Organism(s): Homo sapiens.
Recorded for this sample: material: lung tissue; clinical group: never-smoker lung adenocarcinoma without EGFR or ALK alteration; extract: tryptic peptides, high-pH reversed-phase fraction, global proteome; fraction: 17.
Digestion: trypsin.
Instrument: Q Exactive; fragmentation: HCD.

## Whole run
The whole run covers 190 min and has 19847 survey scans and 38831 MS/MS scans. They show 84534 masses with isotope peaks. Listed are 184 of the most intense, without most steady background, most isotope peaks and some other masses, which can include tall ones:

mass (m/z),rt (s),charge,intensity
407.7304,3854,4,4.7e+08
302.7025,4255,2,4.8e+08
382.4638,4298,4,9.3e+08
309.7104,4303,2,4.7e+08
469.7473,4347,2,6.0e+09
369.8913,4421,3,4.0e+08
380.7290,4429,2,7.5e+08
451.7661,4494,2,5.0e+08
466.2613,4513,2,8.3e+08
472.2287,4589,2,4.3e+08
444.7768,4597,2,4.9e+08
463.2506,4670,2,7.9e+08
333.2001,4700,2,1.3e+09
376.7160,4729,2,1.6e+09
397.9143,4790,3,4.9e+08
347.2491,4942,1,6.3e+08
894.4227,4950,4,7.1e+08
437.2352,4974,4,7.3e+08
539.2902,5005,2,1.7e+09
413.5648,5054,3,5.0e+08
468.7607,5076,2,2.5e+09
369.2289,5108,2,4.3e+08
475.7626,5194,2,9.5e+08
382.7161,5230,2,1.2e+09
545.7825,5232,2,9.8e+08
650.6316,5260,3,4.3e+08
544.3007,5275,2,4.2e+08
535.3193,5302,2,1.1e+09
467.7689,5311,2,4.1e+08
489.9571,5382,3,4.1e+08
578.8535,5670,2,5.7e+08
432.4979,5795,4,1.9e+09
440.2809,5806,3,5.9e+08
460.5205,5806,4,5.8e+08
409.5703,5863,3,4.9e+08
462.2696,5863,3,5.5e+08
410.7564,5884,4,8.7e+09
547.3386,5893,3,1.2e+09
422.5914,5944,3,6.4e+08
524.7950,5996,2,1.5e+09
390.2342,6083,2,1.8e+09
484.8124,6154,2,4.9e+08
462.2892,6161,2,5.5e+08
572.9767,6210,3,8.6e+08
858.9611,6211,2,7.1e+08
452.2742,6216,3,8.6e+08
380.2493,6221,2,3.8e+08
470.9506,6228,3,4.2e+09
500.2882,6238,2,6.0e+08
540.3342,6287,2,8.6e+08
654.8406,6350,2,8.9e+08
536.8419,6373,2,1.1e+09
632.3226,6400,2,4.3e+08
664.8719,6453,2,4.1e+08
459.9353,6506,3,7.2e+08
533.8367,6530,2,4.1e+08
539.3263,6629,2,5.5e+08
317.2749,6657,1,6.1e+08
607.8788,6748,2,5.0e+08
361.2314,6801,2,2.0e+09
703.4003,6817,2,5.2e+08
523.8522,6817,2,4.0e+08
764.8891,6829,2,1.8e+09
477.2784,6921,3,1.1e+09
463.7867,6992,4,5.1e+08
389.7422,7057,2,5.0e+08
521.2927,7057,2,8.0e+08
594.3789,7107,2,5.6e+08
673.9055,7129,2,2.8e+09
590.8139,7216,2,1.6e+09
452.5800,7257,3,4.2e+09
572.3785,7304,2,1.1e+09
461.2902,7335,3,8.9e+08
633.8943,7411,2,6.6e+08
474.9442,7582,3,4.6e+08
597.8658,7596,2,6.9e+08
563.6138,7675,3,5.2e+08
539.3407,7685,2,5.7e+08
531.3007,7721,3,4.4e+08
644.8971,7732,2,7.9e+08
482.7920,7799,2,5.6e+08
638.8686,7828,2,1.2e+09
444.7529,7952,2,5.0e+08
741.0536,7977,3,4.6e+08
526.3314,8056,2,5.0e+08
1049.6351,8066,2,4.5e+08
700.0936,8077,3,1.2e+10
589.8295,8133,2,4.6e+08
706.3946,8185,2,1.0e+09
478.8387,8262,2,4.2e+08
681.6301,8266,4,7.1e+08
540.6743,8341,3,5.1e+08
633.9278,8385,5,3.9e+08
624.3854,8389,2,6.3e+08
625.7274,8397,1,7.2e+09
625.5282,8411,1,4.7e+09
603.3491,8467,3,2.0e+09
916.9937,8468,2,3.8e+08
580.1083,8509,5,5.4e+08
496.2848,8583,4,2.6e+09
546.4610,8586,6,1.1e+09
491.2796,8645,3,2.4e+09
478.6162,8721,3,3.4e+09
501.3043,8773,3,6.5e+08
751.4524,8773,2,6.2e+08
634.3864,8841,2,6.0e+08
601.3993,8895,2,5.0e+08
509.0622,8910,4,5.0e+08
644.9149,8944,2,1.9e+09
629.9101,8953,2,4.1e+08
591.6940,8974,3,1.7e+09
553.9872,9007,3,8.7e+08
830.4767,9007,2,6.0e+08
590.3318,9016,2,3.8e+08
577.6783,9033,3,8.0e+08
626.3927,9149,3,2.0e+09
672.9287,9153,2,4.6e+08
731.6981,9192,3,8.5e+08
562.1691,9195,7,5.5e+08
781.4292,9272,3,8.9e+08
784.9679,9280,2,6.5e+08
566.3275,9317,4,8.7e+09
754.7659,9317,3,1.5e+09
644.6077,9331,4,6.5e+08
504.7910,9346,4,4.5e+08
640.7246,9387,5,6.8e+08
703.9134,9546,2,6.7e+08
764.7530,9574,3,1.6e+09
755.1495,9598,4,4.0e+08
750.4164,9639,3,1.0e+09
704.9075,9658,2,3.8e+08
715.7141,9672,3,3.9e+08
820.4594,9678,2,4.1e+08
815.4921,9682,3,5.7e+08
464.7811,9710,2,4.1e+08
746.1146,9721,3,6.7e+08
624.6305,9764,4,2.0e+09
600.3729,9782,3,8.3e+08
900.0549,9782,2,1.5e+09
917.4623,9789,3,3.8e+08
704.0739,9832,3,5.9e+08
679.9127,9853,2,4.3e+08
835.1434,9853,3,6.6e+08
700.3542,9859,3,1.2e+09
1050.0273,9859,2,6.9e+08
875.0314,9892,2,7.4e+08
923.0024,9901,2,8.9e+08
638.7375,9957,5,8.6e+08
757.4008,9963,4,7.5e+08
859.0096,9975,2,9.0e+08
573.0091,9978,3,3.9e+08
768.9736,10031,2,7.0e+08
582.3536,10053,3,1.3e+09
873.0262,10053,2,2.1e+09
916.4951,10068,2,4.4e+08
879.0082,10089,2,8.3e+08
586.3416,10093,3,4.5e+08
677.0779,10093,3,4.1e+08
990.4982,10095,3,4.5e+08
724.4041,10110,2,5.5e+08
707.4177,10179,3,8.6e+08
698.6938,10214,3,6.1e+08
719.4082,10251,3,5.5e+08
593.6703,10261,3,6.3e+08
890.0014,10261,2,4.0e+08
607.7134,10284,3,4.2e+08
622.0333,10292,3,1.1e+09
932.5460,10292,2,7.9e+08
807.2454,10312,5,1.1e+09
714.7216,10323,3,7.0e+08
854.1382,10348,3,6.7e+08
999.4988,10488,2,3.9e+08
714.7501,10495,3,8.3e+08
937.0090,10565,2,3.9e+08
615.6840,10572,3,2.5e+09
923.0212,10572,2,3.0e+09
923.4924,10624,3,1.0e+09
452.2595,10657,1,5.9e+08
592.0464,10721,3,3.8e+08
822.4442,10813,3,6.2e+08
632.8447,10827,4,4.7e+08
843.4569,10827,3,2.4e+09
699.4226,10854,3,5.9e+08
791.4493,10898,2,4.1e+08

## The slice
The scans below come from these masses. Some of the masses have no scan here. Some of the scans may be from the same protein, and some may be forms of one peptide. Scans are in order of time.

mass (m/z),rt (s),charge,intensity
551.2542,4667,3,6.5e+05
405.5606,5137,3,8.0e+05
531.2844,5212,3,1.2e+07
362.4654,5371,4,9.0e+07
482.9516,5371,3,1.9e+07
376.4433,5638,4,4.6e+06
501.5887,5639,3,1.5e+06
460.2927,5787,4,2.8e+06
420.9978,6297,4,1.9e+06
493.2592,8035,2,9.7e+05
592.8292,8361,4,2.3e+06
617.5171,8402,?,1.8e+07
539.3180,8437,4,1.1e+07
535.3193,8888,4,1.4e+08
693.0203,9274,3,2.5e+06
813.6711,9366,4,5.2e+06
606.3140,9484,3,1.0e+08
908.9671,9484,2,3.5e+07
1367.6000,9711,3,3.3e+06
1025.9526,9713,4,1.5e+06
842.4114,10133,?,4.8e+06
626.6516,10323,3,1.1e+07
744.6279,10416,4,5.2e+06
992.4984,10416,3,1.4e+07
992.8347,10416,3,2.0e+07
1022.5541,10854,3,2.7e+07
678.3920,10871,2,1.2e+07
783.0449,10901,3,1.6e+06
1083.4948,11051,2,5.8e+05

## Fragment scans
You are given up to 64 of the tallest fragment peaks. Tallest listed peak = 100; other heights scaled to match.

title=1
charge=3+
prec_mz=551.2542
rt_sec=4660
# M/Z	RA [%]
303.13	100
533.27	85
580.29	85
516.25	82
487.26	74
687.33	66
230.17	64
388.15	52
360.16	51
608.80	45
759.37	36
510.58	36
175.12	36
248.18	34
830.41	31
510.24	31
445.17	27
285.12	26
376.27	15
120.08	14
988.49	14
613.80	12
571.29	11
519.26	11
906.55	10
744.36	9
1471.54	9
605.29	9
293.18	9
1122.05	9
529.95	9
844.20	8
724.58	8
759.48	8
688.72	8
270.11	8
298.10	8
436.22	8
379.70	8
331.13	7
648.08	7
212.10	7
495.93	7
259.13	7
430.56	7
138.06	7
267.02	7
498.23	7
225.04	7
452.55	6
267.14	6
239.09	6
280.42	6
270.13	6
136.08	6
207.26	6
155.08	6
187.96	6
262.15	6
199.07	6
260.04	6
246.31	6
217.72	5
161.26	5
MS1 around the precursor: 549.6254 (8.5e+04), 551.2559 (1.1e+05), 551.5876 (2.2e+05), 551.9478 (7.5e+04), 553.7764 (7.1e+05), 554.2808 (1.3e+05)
Labelled peaks: nothing assigned
Rank 1: unidentified

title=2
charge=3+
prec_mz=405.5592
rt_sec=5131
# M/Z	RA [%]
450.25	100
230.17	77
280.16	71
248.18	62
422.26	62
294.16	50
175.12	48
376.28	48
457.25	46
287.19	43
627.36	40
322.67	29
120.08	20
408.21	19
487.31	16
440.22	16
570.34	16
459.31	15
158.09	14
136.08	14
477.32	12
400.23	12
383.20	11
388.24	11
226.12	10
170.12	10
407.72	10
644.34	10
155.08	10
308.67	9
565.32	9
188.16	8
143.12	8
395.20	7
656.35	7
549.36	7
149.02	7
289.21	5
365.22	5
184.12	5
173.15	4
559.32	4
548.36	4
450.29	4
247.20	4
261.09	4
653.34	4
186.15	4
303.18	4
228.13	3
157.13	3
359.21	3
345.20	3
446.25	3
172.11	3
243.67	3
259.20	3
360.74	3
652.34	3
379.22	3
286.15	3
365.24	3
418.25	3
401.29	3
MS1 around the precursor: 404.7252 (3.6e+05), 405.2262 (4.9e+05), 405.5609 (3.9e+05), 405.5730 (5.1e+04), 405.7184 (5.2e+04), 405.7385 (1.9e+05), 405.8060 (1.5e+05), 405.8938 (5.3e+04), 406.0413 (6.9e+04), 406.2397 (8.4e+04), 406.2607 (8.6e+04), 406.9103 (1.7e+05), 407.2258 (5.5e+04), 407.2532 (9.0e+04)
Labelled peaks: 175.12 y1 | 303.18 y2 | 400.23 y3 | 457.25 y4 | 570.34 y5 | 627.36 y6 | 287.19 b1 | 450.25 b2 | 294.16 b3²⁺ | 644.34 b4 | 322.67 b4²⁺ | 379.22 b5²⁺ | 407.72 b6²⁺ | 158.09 y1-NH3 | 286.15 y2-NH3 | 383.20 y3-NH3 | 440.22 y4-NH3 | 259.20 a1 | 422.26 a2 | 559.32 a3 | 155.08 GP internal | 226.12 PQ internal | 228.13 GLG internal | 136.08 immonium Y | 230.17 cleaved tag
Rank 1: [TMT6plex]-GYHGLGPQR with an M+1 precursor 99%

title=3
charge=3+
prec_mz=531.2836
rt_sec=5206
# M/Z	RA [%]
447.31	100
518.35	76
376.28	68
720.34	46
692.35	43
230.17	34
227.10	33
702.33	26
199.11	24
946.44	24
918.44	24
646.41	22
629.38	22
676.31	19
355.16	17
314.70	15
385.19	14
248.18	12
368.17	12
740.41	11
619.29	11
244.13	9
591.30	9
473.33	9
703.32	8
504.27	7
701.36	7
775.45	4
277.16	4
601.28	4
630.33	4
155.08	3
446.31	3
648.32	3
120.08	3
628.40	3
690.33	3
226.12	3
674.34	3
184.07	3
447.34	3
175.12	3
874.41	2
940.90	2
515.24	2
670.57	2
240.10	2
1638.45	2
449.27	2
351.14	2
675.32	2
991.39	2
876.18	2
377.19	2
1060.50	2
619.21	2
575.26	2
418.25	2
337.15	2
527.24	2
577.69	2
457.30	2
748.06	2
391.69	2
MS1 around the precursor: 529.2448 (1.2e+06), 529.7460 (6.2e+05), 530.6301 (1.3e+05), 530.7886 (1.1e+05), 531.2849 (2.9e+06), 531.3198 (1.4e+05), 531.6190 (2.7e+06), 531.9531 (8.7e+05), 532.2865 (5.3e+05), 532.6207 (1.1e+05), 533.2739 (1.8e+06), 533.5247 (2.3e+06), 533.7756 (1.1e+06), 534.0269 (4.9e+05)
Labelled peaks: 376.28 y1 | 447.31 y2 | 518.35 y3 | 646.41 y4 | 775.45 y5 | 385.19 b3 | 619.29 b5 | 720.34 b6 | 946.44 b8 | 628.40 y4-H2O | 629.38 y4-NH3 | 368.17 b3-NH3 | 515.24 b4-NH3 | 601.28 b5-H2O | 702.33 b6-H2O | 591.30 a5 | 692.35 a6 | 918.44 a8 | 199.11 TP internal | 227.10 PE internal | 337.15 PEQ-H2O internal | 355.16 PEQ internal | 120.08 immonium F | 230.17 cleaved tag
Rank 1: NNRFSTPEQAAK[TMT6plex] 99%

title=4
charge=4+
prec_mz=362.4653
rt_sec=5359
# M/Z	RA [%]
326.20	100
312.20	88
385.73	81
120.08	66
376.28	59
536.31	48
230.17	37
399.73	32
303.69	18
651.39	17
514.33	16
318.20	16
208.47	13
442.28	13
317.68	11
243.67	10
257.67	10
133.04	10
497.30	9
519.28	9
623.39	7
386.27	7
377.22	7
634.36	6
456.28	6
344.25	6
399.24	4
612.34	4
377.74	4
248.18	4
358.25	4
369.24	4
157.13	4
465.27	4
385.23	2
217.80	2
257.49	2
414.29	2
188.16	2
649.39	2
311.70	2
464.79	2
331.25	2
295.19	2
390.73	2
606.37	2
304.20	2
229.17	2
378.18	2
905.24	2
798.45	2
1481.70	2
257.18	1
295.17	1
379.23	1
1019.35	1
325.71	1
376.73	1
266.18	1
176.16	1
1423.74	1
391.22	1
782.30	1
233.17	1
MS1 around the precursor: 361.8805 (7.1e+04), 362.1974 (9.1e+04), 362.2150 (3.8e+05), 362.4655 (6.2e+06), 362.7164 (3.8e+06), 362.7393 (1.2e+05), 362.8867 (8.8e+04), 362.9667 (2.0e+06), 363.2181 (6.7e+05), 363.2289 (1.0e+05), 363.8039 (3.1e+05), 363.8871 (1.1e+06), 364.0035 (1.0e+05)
Labelled peaks: 376.28 y1 | 536.31 y2 | 649.39 y3 | 386.27 b1 | 514.33 b2 | 257.67 b2²⁺ | 651.39 b3 | 326.20 b3²⁺ | 217.80 b3³⁺ | 798.45 b4 | 399.73 b4²⁺ | 456.28 b5²⁺ | 519.28 y2-NH3 | 497.30 b2-NH3 | 634.36 b3-NH3 | 317.68 b3-NH3²⁺ | 390.73 b4-H2O²⁺ | 391.22 b4-NH3²⁺ | 623.39 a3 | 120.08 immonium F | 133.04 immonium C(cam) | 230.17 cleaved tag
Rank 1: [TMT6plex]-RQHFLC[Carbamidomethyl]K[TMT6plex] 99%

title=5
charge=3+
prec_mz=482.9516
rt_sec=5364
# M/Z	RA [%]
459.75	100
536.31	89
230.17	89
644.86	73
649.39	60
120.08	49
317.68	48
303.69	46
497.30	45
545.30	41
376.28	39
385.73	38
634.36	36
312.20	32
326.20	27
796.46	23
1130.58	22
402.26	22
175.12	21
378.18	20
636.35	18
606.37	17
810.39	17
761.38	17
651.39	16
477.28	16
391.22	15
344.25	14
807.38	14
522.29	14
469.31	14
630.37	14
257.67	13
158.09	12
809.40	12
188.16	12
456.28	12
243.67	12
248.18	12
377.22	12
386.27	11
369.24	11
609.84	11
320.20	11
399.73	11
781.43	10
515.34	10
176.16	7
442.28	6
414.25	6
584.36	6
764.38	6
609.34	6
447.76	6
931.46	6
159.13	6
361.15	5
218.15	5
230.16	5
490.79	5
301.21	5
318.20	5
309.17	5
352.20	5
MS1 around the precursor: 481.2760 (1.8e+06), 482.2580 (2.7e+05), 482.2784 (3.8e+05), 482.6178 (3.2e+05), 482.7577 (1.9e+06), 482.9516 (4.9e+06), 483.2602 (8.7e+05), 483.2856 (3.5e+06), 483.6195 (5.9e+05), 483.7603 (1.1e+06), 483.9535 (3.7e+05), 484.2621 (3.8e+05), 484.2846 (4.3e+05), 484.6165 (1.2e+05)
Same neutral mass as scan 4, in a different charge state and at about the same time. The peaks in common include that scan's b2²⁺, b3, b3²⁺, b4²⁺, b5²⁺, y1, y2 and y3.
Labelled peaks: 376.28 y1 | 536.31 y2 | 649.39 y3 | 796.46 y4 | 386.27 b1 | 257.67 b2²⁺ | 651.39 b3 | 326.20 b3²⁺ | 399.73 b4²⁺ | 456.28 b5²⁺ | 497.30 b2-NH3 | 634.36 b3-NH3 | 317.68 b3-NH3²⁺ | 781.43 b4-NH3 | 391.22 b4-NH3²⁺ | 447.76 b5-NH3²⁺ | 477.28 precursor-NH3³⁺ | 120.08 immonium F | 230.17 cleaved tag
Rank 1: [TMT6plex]-RQHFLC[Carbamidomethyl]K[TMT6plex] 99%

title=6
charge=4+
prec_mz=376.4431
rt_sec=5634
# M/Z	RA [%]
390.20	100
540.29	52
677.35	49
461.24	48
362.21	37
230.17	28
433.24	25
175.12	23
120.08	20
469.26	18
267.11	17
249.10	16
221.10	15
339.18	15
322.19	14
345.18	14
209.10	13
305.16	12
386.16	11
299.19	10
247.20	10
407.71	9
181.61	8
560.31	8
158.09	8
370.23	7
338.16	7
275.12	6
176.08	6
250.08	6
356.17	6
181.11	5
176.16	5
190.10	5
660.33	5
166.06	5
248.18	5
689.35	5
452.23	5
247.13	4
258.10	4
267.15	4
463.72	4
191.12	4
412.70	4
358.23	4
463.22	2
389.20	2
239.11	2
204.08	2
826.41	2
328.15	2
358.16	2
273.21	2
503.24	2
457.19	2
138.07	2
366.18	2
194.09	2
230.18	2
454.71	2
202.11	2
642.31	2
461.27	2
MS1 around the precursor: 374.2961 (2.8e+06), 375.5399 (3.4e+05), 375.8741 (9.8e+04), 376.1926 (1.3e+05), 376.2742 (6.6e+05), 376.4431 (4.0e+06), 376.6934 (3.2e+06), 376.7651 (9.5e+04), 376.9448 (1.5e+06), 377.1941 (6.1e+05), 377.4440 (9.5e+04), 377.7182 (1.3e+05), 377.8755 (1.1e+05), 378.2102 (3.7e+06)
Labelled peaks: 175.12 y1 | 322.19 y2 | 469.26 y3 | 540.29 y4 | 677.35 y5 | 339.18 y5²⁺ | 407.71 y6²⁺ | 390.20 b1 | 461.24 b2 | 560.31 b3 | 689.35 b4 | 826.41 b5 | 158.09 y1-NH3 | 305.16 y2-NH3 | 452.23 y3-NH3 | 660.33 y5-NH3 | 463.22 y7-H2O²⁺ | 362.21 a1 | 433.24 a2 | 181.11 HA-CO internal | 209.10 HA internal | 239.11 EH-CO internal | 247.13 HH-CO internal | 249.10 EH-H2O internal | 267.11 EH internal | 275.12 HH internal | 356.17 HAF internal | 366.18 VEH internal | 503.24 HAFF internal | 120.08 immonium F | 230.17 cleaved tag
Rank 1: [TMT6plex]-C[Carbamidomethyl]AVEHHAFFR 99%

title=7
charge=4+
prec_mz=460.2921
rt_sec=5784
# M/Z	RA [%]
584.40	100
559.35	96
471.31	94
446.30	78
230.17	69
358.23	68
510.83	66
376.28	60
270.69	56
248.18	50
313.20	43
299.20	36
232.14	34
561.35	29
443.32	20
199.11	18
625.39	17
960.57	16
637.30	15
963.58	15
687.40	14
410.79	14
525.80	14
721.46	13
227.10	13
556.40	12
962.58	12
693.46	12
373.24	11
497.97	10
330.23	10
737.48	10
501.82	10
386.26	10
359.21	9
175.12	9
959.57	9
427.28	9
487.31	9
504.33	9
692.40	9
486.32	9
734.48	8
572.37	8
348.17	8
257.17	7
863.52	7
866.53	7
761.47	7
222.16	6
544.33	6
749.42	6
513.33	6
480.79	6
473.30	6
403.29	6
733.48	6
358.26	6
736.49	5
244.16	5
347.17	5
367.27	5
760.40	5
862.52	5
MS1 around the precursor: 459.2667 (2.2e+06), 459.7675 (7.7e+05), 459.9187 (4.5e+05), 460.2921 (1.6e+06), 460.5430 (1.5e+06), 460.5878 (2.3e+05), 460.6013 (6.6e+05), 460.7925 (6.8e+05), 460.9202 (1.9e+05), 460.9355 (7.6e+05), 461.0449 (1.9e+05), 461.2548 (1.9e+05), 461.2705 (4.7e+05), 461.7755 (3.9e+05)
Labelled peaks: 376.28 y1 | 367.27 y2²⁺ | 410.79 y3²⁺ | 446.30 y4²⁺ | 510.83 y5²⁺ | 559.35 y6²⁺ | 373.24 y6³⁺ | 358.23 b1 | 471.31 b2 | 584.40 b3 | 721.46 b4 | 358.26 y1-H2O | 501.82 y5-H2O²⁺ | 330.23 a1 | 443.32 a2 | 556.40 a3 | 693.46 a4 | 199.11 PE-CO internal | 227.10 PE internal | 230.17 cleaved tag
Rank 1: [TMT6plex]-QILHPEASK[TMT6plex]K[TMT6plex] 99%

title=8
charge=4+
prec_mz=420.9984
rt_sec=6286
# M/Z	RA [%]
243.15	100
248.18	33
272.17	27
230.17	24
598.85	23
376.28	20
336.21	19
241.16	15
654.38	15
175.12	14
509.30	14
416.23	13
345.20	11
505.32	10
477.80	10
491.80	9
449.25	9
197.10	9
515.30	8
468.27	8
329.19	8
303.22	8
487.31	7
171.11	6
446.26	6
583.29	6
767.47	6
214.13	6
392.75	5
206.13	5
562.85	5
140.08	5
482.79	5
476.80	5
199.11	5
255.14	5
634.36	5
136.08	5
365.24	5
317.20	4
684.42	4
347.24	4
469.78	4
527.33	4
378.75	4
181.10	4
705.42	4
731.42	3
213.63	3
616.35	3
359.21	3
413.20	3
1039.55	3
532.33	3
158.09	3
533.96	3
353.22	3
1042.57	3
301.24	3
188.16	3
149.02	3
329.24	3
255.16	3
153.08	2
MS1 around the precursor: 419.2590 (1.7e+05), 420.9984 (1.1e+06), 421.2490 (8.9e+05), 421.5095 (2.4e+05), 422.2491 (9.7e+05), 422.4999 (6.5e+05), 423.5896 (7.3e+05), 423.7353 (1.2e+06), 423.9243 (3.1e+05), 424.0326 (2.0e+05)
Labelled peaks: 175.12 y1 | 272.17 y2 | 243.15 y4²⁺ | 449.25 y8²⁺ | 446.26 y12³⁺ | 345.20 b1 | 416.23 b2 | 515.30 b3 | 336.21 b4²⁺ | 392.75 b5²⁺ | 491.80 b7²⁺ | 598.85 b9²⁺ | 158.09 y1-NH3 | 255.14 y2-NH3 | 206.13 y3-NH3²⁺ | 468.27 y4-NH3 | 583.29 y5-NH3 | 654.38 b4-NH3 | 767.47 b5-NH3 | 482.79 b7-H2O²⁺ | 532.33 b8-H2O²⁺ | 317.20 a1 | 487.31 a3 | 171.11 AV internal | 181.10 PT-H2O internal | 199.11 PT internal | 214.13 GR internal | 413.20 PTVD internal | 230.17 cleaved tag
Rank 1: [TMT6plex]-DAVRIPTVDGRPR 99%

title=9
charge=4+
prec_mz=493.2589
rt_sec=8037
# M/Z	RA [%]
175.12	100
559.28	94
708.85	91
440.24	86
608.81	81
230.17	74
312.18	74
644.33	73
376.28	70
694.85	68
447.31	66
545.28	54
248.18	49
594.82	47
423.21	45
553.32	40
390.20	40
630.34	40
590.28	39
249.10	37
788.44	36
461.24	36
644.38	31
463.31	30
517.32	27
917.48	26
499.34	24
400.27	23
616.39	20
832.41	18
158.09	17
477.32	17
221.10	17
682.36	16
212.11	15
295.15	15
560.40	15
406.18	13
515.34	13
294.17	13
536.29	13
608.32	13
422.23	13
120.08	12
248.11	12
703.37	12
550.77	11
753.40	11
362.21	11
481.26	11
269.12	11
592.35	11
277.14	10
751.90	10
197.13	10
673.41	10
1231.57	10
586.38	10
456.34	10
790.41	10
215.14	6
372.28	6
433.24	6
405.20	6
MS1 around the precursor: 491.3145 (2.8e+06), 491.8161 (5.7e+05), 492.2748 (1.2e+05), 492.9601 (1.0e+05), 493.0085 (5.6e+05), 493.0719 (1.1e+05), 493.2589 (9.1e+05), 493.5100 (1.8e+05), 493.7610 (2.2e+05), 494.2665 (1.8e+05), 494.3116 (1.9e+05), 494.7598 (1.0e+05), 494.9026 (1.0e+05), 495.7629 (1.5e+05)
Labelled peaks: 175.12 y1 | 312.18 y2 | 440.24 y3 | 553.32 y4 | 682.36 y5 | 753.40 y6 | 790.41 y13²⁺ | 390.20 b1 | 461.24 b2 | 590.28 b3 | 703.37 b4 | 832.41 b5 | 559.28 b7²⁺ | 608.81 b8²⁺ | 644.33 b9²⁺ | 708.85 b10²⁺ | 158.09 y1-NH3 | 294.17 y2-H2O | 295.15 y2-NH3 | 422.23 y3-H2O | 423.21 y3-NH3 | 212.11 y3-NH3²⁺ | 536.29 y4-NH3 | 550.77 b7-NH3²⁺ | 362.21 a1 | 433.24 a2 | 230.17 cleaved tag
Rank 1: [TMT6plex]-C[Carbamidomethyl]AELEREVAELQHR with an M+1 precursor 99%

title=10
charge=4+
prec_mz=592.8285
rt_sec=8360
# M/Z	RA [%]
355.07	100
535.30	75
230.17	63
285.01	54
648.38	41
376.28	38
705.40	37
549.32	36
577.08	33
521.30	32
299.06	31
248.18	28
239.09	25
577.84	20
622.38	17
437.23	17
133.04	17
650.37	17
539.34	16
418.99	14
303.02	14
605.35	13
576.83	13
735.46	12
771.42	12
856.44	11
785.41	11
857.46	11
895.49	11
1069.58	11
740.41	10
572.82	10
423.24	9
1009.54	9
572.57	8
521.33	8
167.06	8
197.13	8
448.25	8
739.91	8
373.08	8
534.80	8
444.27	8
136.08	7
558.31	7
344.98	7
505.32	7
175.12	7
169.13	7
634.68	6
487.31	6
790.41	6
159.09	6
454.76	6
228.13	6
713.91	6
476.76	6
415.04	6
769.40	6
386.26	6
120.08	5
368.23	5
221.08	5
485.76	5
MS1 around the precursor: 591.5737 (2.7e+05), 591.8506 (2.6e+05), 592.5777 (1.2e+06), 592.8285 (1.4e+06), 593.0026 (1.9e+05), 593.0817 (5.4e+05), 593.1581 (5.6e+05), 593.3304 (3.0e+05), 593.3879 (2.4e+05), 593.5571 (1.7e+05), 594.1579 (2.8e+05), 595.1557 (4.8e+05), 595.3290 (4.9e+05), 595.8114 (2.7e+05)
Labelled peaks: 376.28 y1 | 539.34 y2 | 444.27 b2 | 437.23 b6²⁺ | 485.76 b7²⁺ | 1069.58 b8 | 535.30 b8²⁺ | 648.38 b10²⁺ | 705.40 b11²⁺ | 785.41 b12²⁺ | 521.33 y2-H2O | 622.38 y3-CH4SO | 735.46 y4-CH4SO | 895.49 y5-CH4SO | 1009.54 y6-CH4SO | 769.40 b5-NH3 | 856.44 b6-NH3 | 476.76 b7-H2O²⁺ | 576.83 precursor-CH4SO⁴⁺ | 133.04 immonium C(cam) | 136.08 immonium Y | 230.17 cleaved tag | 577.08 precursor-CH4SO⁴⁺+i
Rank 1: [TMT6plex]-VDREGSPVLLNC[Carbamidomethyl]LM[Oxidation]YK[TMT6plex] 90%

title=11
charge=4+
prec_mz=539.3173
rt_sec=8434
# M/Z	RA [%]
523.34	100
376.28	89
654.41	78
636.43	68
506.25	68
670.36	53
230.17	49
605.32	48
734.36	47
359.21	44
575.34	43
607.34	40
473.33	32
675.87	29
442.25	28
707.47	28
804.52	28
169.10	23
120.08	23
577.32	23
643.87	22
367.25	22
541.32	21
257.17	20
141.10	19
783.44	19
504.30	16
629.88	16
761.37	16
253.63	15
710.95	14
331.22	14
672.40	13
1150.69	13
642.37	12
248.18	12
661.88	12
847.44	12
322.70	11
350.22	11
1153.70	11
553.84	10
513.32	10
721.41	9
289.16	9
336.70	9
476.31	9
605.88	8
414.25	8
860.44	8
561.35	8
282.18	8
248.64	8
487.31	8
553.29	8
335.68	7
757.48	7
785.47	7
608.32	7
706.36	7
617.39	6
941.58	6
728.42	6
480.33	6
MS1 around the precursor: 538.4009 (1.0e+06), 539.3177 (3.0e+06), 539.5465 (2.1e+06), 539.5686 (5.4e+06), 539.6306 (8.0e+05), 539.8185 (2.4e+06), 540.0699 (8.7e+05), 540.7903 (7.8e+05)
Labelled peaks: 376.28 y1 | 523.34 y2 | 636.43 y3 | 707.47 y4 | 804.52 y5 | 941.58 y6 | 605.88 y8²⁺ | 654.41 y9²⁺ | 710.95 y10²⁺ | 359.21 b1 | 506.25 b2 | 605.32 b3 | 734.36 b4 | 847.44 b5 | 607.34 b8²⁺ | 675.87 b9²⁺ | 442.25 b2-CH4SO | 541.32 b3-CH4SO | 670.36 b4-CH4SO | 783.44 b5-CH4SO | 331.22 a1 | 577.32 a3 | 706.36 a4 | 141.10 PA-CO internal | 169.10 PA internal | 282.18 PAL internal | 367.25 PLR internal | 480.33 LPLR internal | 504.30 PLRH internal | 672.40 PLRHPA internal | 120.08 immonium F | 230.17 cleaved tag
Rank 1: [TMT6plex]-EM[Oxidation]VELPLRHPALFK[TMT6plex] 99%

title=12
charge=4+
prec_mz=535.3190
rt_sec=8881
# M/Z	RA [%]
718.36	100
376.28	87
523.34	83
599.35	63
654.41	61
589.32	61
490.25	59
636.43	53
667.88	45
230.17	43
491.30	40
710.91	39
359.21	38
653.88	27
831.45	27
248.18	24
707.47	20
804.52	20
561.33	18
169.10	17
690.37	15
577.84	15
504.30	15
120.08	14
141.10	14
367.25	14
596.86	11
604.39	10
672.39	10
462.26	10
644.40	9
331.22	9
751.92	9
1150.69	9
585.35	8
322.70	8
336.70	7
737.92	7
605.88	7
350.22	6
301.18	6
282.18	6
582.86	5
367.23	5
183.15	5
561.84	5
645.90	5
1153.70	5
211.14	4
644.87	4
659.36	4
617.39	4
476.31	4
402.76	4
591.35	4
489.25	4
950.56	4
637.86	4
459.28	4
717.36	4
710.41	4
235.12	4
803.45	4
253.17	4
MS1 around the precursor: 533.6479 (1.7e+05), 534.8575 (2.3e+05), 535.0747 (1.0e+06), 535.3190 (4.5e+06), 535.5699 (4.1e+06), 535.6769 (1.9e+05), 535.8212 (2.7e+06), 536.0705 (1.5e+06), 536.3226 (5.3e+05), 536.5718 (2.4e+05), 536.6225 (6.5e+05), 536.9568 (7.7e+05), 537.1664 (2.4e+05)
Compared with scan 11, the neutral mass is about 15.99 Da lighter. The peaks in common include that scan's b1, y1, y2, y3, y4, y5, y8²⁺ and y9²⁺. Moved by the same mass, divided by the ion's charge: scan 11's b2 to 490.25, b3 to 589.32, b4 to 718.36, b5 to 831.45, b8²⁺ to 599.35.
Labelled peaks: 376.28 y1 | 523.34 y2 | 636.43 y3 | 707.47 y4 | 804.52 y5 | 402.76 y5²⁺ | 605.88 y8²⁺ | 654.41 y9²⁺ | 359.21 b1 | 490.25 b2 | 589.32 b3 | 718.36 b4 | 831.45 b5 | 599.35 b8²⁺ | 667.88 b9²⁺ | 751.92 b11²⁺ | 645.90 y9-NH3²⁺ | 659.36 b9-NH3²⁺ | 331.22 a1 | 462.26 a2 | 561.33 a3 | 690.37 a4 | 803.45 a5 | 141.10 PA-CO internal | 169.10 PA internal | 183.15 LP-CO internal | 211.14 LP internal | 235.12 HP internal | 282.18 PAL internal | 367.25 PLR internal | 504.30 PLRH internal | 672.39 PLRHPA internal | 120.08 immonium F | 230.17 cleaved tag
Rank 1: [TMT6plex]-EMVELPLRHPALFK[TMT6plex] 99%

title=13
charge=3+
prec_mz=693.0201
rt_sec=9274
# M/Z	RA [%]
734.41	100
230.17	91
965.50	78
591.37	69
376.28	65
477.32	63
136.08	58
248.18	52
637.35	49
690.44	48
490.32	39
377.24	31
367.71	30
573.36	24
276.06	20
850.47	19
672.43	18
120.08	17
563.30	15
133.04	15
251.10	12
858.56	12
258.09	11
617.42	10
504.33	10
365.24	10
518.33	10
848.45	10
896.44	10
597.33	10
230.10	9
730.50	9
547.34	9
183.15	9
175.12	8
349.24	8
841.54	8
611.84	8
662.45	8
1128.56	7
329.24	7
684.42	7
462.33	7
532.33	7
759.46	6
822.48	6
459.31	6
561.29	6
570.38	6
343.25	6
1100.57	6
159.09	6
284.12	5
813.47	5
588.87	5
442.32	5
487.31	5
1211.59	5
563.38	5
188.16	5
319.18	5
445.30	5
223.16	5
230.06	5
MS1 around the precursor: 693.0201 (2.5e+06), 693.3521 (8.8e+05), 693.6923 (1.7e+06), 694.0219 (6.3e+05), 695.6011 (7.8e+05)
Labelled peaks: 376.28 y1 | 477.32 y2 | 637.35 y3 | 319.18 y3²⁺ | 734.41 y4 | 367.71 y4²⁺ | 848.45 y5 | 377.24 b1 | 490.32 b2 | 591.37 b3 | 690.44 b4 | 850.47 b5 | 965.50 b6 | 1128.56 b7 | 459.31 y2-H2O | 573.36 b3-H2O | 672.43 b4-H2O | 1211.59 b8-H2O | 349.24 a1 | 462.33 a2 | 563.38 a3 | 662.45 a4 | 822.48 a5 | 1100.57 a7 | 230.10 PC[Carbamidomethyl]-CO internal | 258.09 PC[Carbamidomethyl] internal | 276.06 C[Carbamidomethyl]D internal | 120.08 immonium F | 133.04 immonium C(cam) | 136.08 immonium Y | 230.17 cleaved tag
Rank 1: [TMT6plex]-FITVC[Carbamidomethyl]DYTNPC[Carbamidomethyl]TK[TMT6plex] 99%

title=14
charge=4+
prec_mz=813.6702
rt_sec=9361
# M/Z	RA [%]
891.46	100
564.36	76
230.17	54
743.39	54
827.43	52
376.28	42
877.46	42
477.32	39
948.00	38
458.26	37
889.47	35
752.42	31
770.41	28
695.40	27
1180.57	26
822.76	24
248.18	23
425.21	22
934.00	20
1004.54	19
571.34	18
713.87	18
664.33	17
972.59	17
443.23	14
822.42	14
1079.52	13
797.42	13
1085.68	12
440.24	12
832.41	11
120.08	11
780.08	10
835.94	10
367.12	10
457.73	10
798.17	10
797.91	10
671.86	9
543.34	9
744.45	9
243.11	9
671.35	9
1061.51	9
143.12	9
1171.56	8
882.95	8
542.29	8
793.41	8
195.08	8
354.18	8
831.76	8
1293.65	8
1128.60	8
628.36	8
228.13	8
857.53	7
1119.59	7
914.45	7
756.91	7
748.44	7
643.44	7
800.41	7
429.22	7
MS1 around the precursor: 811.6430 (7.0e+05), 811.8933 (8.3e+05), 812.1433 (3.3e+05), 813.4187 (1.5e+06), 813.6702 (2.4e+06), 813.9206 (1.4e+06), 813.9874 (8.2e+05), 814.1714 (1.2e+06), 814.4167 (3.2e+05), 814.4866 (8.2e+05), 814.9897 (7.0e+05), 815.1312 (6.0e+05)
Labelled peaks: 376.28 y1 | 477.32 y2 | 564.36 y3 | 695.40 y4 | 752.42 y5 | 458.26 b3 | 571.34 b4 | 628.36 b5 | 743.39 b6 | 800.41 b7 | 914.45 b9 | 1171.56 b12 | 664.33 b13²⁺ | 713.87 b14²⁺ | 770.41 b15²⁺ | 827.43 b16²⁺ | 891.46 b17²⁺ | 948.00 b18²⁺ | 1004.54 b19²⁺ | 1119.59 b21²⁺ | 1079.52 y8-CH4SO | 1180.57 y9-CH4SO | 1293.65 y10-CH4SO | 882.95 b17-NH3²⁺ | 543.34 a4 | 228.13 NI internal | 243.11 NQ internal | 230.17 cleaved tag
Rank 1: [TMT6plex]-GGNIGDGGGAADRVINQILTEM[Oxidation]DGMSTK[TMT6plex] 90%

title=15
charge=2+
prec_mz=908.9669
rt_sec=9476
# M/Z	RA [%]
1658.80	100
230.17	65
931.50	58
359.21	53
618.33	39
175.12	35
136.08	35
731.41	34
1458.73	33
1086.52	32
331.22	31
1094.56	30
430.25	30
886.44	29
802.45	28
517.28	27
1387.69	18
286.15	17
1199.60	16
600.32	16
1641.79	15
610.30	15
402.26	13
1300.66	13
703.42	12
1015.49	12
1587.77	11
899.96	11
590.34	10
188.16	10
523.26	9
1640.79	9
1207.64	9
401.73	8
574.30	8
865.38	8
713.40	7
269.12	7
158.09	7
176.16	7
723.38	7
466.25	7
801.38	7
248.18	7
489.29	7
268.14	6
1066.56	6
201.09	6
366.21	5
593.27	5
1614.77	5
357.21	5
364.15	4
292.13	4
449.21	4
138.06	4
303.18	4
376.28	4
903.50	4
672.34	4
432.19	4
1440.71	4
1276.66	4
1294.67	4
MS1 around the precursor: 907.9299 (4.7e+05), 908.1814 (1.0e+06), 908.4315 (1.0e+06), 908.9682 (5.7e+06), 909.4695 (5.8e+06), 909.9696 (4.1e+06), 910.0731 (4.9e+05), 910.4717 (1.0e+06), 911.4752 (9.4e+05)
Labelled peaks: 175.12 y1 | 303.18 y2 | 523.26 y4 | 610.30 y5 | 723.38 y6 | 886.44 y7 | 1015.49 y8 | 1086.52 y9 | 1199.60 y10 | 1300.66 y11 | 1387.69 y12 | 1458.73 y13 | 359.21 b1 | 430.25 b2 | 517.28 b3 | 618.33 b4 | 731.41 b5 | 802.45 b6 | 931.50 b7 | 1094.56 b8 | 1207.64 b9 | 1294.67 b10 | 158.09 y1-NH3 | 286.15 y2-NH3 | 449.21 y3-NH3 | 593.27 y5-NH3 | 1440.71 y13-H2O | 600.32 b4-H2O | 713.40 b5-H2O | 1276.66 b10-H2O | 331.22 a1 | 402.26 a2 | 489.29 a3 | 590.34 a4 | 703.42 a5 | 903.50 a7 | 1066.56 a8 | 899.96 precursor-H2O²⁺ | 201.09 AE internal | 292.13 YQ internal | 364.15 AEY internal | 136.08 immonium Y | 230.17 cleaved tag
Rank 1: [TMT6plex]-EASTIAEYISGYQR 99%

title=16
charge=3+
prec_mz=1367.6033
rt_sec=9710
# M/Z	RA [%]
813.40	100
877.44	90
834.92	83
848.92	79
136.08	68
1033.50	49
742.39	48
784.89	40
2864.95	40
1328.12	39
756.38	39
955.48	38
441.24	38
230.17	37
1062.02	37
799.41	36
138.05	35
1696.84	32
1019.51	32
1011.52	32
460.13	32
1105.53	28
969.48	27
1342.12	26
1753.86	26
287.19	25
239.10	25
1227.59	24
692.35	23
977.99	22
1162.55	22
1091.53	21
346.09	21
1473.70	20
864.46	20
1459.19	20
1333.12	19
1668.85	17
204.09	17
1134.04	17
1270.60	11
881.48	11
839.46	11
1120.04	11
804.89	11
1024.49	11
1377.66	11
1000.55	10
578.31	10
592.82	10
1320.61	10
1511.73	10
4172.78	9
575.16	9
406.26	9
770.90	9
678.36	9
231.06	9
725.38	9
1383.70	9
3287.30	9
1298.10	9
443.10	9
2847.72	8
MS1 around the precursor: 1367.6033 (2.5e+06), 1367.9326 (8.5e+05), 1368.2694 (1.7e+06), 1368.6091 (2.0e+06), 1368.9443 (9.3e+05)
Labelled peaks: 239.10 y2 | 287.19 b1 | 578.31 b4 | 725.38 b5 | 881.48 b6 | 441.24 b6²⁺ | 1383.70 b11 | 692.35 b11²⁺ | 756.38 b12²⁺ | 784.89 b13²⁺ | 813.40 b14²⁺ | 1696.84 b15 | 848.92 b15²⁺ | 1753.86 b16 | 877.44 b16²⁺ | 969.48 b18²⁺ | 1033.50 b19²⁺ | 1062.02 b20²⁺ | 1105.53 b21²⁺ | 1134.04 b22²⁺ | 1162.55 b23²⁺ | 1342.12 b28²⁺ | 864.46 b6-NH3 | 1011.52 b7-NH3 | 804.89 b14-NH3²⁺ | 1024.49 b19-H2O²⁺ | 1333.12 b28-H2O²⁺ | 406.26 a2 | 1668.85 a15 | 231.06 DD internal | 346.09 DDD internal | 460.13 DNDD internal | 136.08 immonium Y | 230.17 cleaved tag
Rank 1: [TMT6plex]-GFGSFRFPSGNQGGAGPSQGSGGGTGGSVYTEDNDDDLYG 90%

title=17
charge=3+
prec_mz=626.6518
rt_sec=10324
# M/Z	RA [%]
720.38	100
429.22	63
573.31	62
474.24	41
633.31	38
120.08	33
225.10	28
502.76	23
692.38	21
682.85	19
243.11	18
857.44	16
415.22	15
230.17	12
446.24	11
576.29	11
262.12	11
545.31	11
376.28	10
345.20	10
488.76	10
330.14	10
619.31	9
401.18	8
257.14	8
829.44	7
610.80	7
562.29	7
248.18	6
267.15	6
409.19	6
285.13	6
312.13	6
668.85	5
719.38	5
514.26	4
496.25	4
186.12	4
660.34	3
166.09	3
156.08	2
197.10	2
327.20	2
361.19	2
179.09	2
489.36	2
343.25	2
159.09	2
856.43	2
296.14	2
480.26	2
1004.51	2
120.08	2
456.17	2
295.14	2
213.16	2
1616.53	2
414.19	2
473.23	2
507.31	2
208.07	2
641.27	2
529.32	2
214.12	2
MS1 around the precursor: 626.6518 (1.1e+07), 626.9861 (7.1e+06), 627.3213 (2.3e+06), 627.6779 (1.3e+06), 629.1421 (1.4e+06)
Labelled peaks: 243.11 y2 | 330.14 y3 | 401.18 y4 | 514.26 y5 | 345.20 b1 | 474.24 b2 | 573.31 b3 | 720.38 b4 | 857.44 b5 | 429.22 b5²⁺ | 1004.51 b6 | 502.76 b6²⁺ | 576.29 b7²⁺ | 633.31 b8²⁺ | 682.85 b9²⁺ | 225.10 y2-H2O | 312.13 y3-H2O | 496.25 y5-H2O | 856.43 y8-H2O | 446.24 a2 | 545.31 a3 | 692.38 a4 | 829.44 a5 | 186.12 NV-CO internal | 213.16 VL internal | 214.12 NV internal | 257.14 FH-CO internal | 262.12 FN internal | 267.15 FF-CO internal | 285.13 FH internal | 295.14 FF internal | 296.14 ASH internal | 327.20 NVL internal | 361.19 FNV internal | 409.19 FFN internal | 120.08 immonium F | 230.17 cleaved tag
Rank 1: [TMT6plex]-DEVFHFFNVLASHS 99%

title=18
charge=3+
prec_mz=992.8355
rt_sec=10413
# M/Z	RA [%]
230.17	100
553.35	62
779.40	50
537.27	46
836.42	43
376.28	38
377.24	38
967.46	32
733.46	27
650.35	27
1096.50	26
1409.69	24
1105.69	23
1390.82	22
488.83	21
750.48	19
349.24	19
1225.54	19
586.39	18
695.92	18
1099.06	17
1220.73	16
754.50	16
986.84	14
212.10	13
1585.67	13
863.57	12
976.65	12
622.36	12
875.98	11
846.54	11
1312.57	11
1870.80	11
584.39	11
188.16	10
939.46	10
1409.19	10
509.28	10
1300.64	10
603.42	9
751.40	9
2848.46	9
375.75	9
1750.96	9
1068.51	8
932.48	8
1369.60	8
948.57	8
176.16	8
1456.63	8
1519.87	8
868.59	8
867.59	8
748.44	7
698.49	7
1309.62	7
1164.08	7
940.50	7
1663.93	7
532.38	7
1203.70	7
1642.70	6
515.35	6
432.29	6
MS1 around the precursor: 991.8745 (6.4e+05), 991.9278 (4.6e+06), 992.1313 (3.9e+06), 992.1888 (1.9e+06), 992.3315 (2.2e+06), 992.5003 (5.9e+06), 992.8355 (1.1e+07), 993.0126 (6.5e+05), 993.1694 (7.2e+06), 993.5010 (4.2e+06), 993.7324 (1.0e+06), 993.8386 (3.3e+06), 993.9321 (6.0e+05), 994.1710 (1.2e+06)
Labelled peaks: 376.28 y1 | 532.38 y2 | 603.42 y3 | 750.48 y4 | 375.75 y4²⁺ | 863.57 y5 | 432.29 y5²⁺ | 976.65 y6 | 488.83 y6²⁺ | 1105.69 y7 | 553.35 y7²⁺ | 1220.73 y8 | 1390.82 y10 | 695.92 y10²⁺ | 1519.87 y11 | 1663.93 y13 | 1750.96 y14 | 875.98 y14²⁺ | 940.50 y15²⁺ | 1099.06 y18²⁺ | 377.24 b1 | 537.27 b2 | 650.35 b3 | 779.40 b4 | 836.42 b5 | 967.46 b6 | 1096.50 b7 | 1225.54 b8 | 1312.57 b9 | 1369.60 b10 | 1456.63 b11 | 1585.67 b12 | 1642.70 b13 | 1870.80 b15 | 515.35 y2-NH3 | 586.39 y3-NH3 | 733.46 y4-NH3 | 846.54 y5-NH3 | 1203.70 y8-NH3 | 349.24 a1 | 509.28 a2 | 622.36 a3 | 751.40 a4 | 939.46 a6 | 1068.51 a7 | 230.17 cleaved tag
Rank 1: [TMT6plex]-FC[Carbamidomethyl]LEGMEESGSEGLDELIFARK[TMT6plex] with an M+1 precursor 99%

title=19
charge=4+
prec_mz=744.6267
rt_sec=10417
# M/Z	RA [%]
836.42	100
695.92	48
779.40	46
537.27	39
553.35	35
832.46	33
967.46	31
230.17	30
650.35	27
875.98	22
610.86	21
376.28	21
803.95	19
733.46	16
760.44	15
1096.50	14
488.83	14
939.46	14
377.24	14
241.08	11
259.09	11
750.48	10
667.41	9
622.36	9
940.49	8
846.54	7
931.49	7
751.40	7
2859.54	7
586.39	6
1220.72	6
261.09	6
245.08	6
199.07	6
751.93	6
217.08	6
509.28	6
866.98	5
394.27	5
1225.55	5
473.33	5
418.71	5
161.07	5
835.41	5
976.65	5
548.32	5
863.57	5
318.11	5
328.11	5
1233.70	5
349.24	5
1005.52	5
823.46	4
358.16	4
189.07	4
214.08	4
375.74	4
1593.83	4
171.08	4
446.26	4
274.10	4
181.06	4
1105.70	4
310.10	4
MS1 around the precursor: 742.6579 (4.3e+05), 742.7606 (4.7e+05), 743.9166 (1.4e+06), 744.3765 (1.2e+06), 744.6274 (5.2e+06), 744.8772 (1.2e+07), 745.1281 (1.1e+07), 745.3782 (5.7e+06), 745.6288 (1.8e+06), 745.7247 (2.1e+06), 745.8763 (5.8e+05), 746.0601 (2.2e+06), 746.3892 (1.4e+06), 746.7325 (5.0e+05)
Labelled peaks: 376.28 y1 | 750.48 y4 | 375.74 y4²⁺ | 863.57 y5 | 976.65 y6 | 488.83 y6²⁺ | 1105.70 y7 | 553.35 y7²⁺ | 1220.72 y8 | 610.86 y8²⁺ | 667.41 y9²⁺ | 695.92 y10²⁺ | 760.44 y11²⁺ | 803.95 y12²⁺ | 832.46 y13²⁺ | 875.98 y14²⁺ | 377.24 b1 | 537.27 b2 | 650.35 b3 | 779.40 b4 | 836.42 b5 | 967.46 b6 | 1096.50 b7 | 1225.55 b8 | 586.39 y3-NH3 | 733.46 y4-NH3 | 846.54 y5-NH3 | 823.46 y13-H2O²⁺ | 866.98 y14-H2O²⁺ | 931.49 y15-H2O²⁺ | 349.24 a1 | 509.28 a2 | 622.36 a3 | 751.40 a4 | 939.46 a6 | 161.07 GM-CO internal | 189.07 GM internal | 199.07 ES-H2O internal | 217.08 ES internal | 241.08 EE-H2O internal | 245.08 DE internal | 259.09 EE internal | 261.09 ME internal | 274.10 ESG internal | 318.11 EGM internal | 358.16 LDE internal | 230.17 cleaved tag
Rank 1: [TMT6plex]-FC[Carbamidomethyl]LEGMEESGSEGLDELIFARK[TMT6plex] 99%

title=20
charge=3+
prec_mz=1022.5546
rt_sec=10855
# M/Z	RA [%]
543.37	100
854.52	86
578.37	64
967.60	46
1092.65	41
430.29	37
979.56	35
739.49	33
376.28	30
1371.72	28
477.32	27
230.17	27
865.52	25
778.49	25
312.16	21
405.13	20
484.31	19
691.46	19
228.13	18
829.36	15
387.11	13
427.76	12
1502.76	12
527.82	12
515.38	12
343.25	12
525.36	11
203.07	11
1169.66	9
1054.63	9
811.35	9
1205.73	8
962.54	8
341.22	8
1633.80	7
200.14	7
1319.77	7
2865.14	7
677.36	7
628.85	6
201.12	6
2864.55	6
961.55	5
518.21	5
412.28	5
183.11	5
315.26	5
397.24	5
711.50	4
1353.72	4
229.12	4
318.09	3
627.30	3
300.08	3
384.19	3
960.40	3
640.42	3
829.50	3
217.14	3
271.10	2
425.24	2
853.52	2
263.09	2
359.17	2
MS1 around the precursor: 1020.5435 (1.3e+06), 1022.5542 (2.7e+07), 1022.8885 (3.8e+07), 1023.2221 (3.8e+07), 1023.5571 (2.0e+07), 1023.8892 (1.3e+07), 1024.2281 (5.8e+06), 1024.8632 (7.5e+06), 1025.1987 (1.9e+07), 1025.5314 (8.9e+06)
Labelled peaks: 376.28 y1 | 477.32 y2 | 578.37 y3 | 691.46 y4 | 778.49 y5 | 865.52 y6 | 979.56 y7 | 1092.65 y8 | 1205.73 y9 | 1319.77 y10 | 343.25 b1 | 430.29 b2 | 543.37 b3 | 640.42 b4 | 739.49 b5 | 854.52 b6 | 967.60 b7 | 1054.63 b8 | 1169.66 b9 | 1371.72 b11 | 1502.76 b12 | 1633.80 b13 | 961.55 y7-H2O | 962.54 y7-NH3 | 412.28 b2-H2O | 525.36 b3-H2O | 1353.72 b11-H2O | 315.26 a1 | 515.38 a3 | 711.50 a5 | 183.11 SI-H2O internal | 200.14 LN-CO internal | 201.12 SI internal | 203.07 SD internal | 228.13 LN internal | 229.12 DI internal | 263.09 MM internal | 300.08 DSD-H2O internal | 312.16 PVD internal | 318.09 DSD internal | 341.22 LNI internal | 359.17 MLN internal | 397.24 SIPV internal | 405.13 SDSD internal | 425.24 IPVD internal | 627.30 PVDISD internal | 230.17 cleaved tag
Rank 1: [TMT6plex]-ISIPVDISDSDMMLNIINSSITTK[TMT6plex] 99%

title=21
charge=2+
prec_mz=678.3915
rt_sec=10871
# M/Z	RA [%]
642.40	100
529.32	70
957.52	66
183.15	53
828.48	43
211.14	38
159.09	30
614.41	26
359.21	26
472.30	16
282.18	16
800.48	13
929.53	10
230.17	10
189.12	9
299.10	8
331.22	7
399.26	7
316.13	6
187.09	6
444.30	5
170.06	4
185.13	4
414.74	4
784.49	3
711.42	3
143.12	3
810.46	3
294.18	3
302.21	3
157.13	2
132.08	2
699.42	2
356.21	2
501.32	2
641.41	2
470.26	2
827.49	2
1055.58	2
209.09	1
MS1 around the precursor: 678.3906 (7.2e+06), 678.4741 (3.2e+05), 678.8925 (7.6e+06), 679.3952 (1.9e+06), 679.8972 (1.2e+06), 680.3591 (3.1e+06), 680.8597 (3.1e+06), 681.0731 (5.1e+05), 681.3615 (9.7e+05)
Labelled peaks: 189.12 y2 | 302.21 y3 | 399.26 y4 | 359.21 b1 | 472.30 b2 | 529.32 b3 | 642.40 b4 | 828.48 b5 | 957.52 b6 | 331.22 a1 | 444.30 a2 | 501.32 a3 | 614.41 a4 | 800.48 a5 | 929.53 a6 | 157.13 LA-CO internal | 183.15 PL-CO internal | 185.13 LA internal | 211.14 PL internal | 282.18 PLA internal | 316.13 WE internal | 159.09 immonium W | 230.17 cleaved tag
Rank 1: [TMT6plex]-ELGIWEPLAV 99%

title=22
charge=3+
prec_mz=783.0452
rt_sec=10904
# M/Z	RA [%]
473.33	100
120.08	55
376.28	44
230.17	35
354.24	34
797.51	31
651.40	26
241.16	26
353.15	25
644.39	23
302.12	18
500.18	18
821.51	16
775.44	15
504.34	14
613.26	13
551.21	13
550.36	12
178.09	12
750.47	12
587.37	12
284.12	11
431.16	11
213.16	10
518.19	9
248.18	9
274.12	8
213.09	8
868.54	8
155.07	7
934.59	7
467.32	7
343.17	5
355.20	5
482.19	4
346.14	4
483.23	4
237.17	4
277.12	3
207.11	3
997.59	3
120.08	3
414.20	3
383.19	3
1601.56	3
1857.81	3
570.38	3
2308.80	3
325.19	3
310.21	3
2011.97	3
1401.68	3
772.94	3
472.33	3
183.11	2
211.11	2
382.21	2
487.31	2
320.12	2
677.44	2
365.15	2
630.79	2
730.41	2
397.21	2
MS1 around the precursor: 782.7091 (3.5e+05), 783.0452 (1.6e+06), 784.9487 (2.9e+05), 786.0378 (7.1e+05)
Labelled peaks: nothing assigned
Rank 1: not identified

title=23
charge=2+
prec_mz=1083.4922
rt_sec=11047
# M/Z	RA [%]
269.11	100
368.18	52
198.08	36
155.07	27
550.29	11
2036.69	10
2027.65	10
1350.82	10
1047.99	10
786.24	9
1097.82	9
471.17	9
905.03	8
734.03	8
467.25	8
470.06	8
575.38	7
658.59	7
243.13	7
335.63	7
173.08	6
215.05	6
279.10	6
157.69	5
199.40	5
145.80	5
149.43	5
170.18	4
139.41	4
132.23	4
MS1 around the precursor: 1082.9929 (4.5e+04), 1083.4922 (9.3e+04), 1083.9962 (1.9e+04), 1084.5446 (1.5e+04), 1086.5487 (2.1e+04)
Labelled peaks: nothing assigned
Rank 1: unidentified

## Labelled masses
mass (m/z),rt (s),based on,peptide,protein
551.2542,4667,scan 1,unassigned,-
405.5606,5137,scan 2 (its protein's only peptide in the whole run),[TMT6plex]-GYHGLGPQR with an M+1 precursor,EAPP (rests on one peptide)
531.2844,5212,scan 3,NNRFSTPEQAAK[TMT6plex],HNRNPL
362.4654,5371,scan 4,[TMT6plex]-RQHFLC[Carbamidomethyl]K[TMT6plex],REG4
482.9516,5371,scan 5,[TMT6plex]-RQHFLC[Carbamidomethyl]K[TMT6plex],REG4
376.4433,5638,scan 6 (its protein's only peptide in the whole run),[TMT6plex]-C[Carbamidomethyl]AVEHHAFFR,EPB41L5 (or a close relative) (rests on one peptide)
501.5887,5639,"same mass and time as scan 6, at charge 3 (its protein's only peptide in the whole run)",[TMT6plex]-C[Carbamidomethyl]AVEHHAFFR,EPB41L5 (or a close relative) (rests on one peptide)
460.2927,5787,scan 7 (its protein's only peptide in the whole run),[TMT6plex]-QILHPEASK[TMT6plex]K[TMT6plex],ESRP1 (rests on one peptide)
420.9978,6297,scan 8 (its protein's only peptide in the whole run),[TMT6plex]-DAVRIPTVDGRPR,NHSL3 (rests on one peptide)
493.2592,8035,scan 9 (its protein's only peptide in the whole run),[TMT6plex]-C[Carbamidomethyl]AELEREVAELQHR with an M+1 precursor,HOOK2 (rests on one peptide)
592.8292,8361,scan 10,[TMT6plex]-VDREGSPVLLNC[Carbamidomethyl]LM[Oxidation]YK[TMT6plex],STT3A
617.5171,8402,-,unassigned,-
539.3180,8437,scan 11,[TMT6plex]-EM[Oxidation]VELPLRHPALFK[TMT6plex],VCP
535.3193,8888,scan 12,[TMT6plex]-EMVELPLRHPALFK[TMT6plex],VCP
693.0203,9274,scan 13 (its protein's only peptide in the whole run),[TMT6plex]-FITVC[Carbamidomethyl]DYTNPC[Carbamidomethyl]TK[TMT6plex],MYD88 (rests on one peptide)
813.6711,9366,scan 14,[TMT6plex]-GGNIGDGGGAADRVINQILTEM[Oxidation]DGMSTK[TMT6plex],VCP
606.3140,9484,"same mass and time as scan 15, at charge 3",[TMT6plex]-EASTIAEYISGYQR,REG4
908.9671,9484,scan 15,[TMT6plex]-EASTIAEYISGYQR,REG4
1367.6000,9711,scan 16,[TMT6plex]-GFGSFRFPSGNQGGAGPSQGSGGGTGGSVYTEDNDDDLYG,VCP
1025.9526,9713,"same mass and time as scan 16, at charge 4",[TMT6plex]-GFGSFRFPSGNQGGAGPSQGSGGGTGGSVYTEDNDDDLYG,VCP
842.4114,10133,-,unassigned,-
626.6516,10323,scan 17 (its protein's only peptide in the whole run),[TMT6plex]-DEVFHFFNVLASHS,EAPP (rests on one peptide)
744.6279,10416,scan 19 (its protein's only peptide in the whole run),[TMT6plex]-FC[Carbamidomethyl]LEGMEESGSEGLDELIFARK[TMT6plex],CNDP2 (rests on one peptide)
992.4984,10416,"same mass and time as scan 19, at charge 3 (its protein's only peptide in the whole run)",[TMT6plex]-FC[Carbamidomethyl]LEGMEESGSEGLDELIFARK[TMT6plex],CNDP2 (rests on one peptide)
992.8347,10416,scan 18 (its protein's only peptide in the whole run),[TMT6plex]-FC[Carbamidomethyl]LEGMEESGSEGLDELIFARK[TMT6plex] with an M+1 precursor,CNDP2 (rests on one peptide)
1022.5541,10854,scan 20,[TMT6plex]-ISIPVDISDSDMMLNIINSSITTK[TMT6plex],CCT3
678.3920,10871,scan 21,[TMT6plex]-ELGIWEPLAV,CCT3
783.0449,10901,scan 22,unassigned,-
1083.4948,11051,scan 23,unassigned,-

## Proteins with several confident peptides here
- Scans 2 and 17: 2 peptides of E2F-associated phosphoprotein (EAPP, Q56P03). These scans cover residues 157-165 and 272-285 of its 285 residues.
- Scans 4, 5 and 15: 2 peptides of Regenerating islet-derived protein 4 (REG4, Q9BYZ8). These scans cover residues 75-88 and 149-155 of its 158 residues.
- Scans 11, 12, 14 and 16: 3 peptides of Transitional endoplasmic reticulum ATPase (VCP, P55072). These scans cover residues 218-231, 587-614 and 767-806 of its 806 residues.
- Scans 20 and 21: 2 peptides of T-complex protein 1 subunit gamma (CCT3, P49368). These scans cover residues 140-163 and 492-501 of its 545 residues.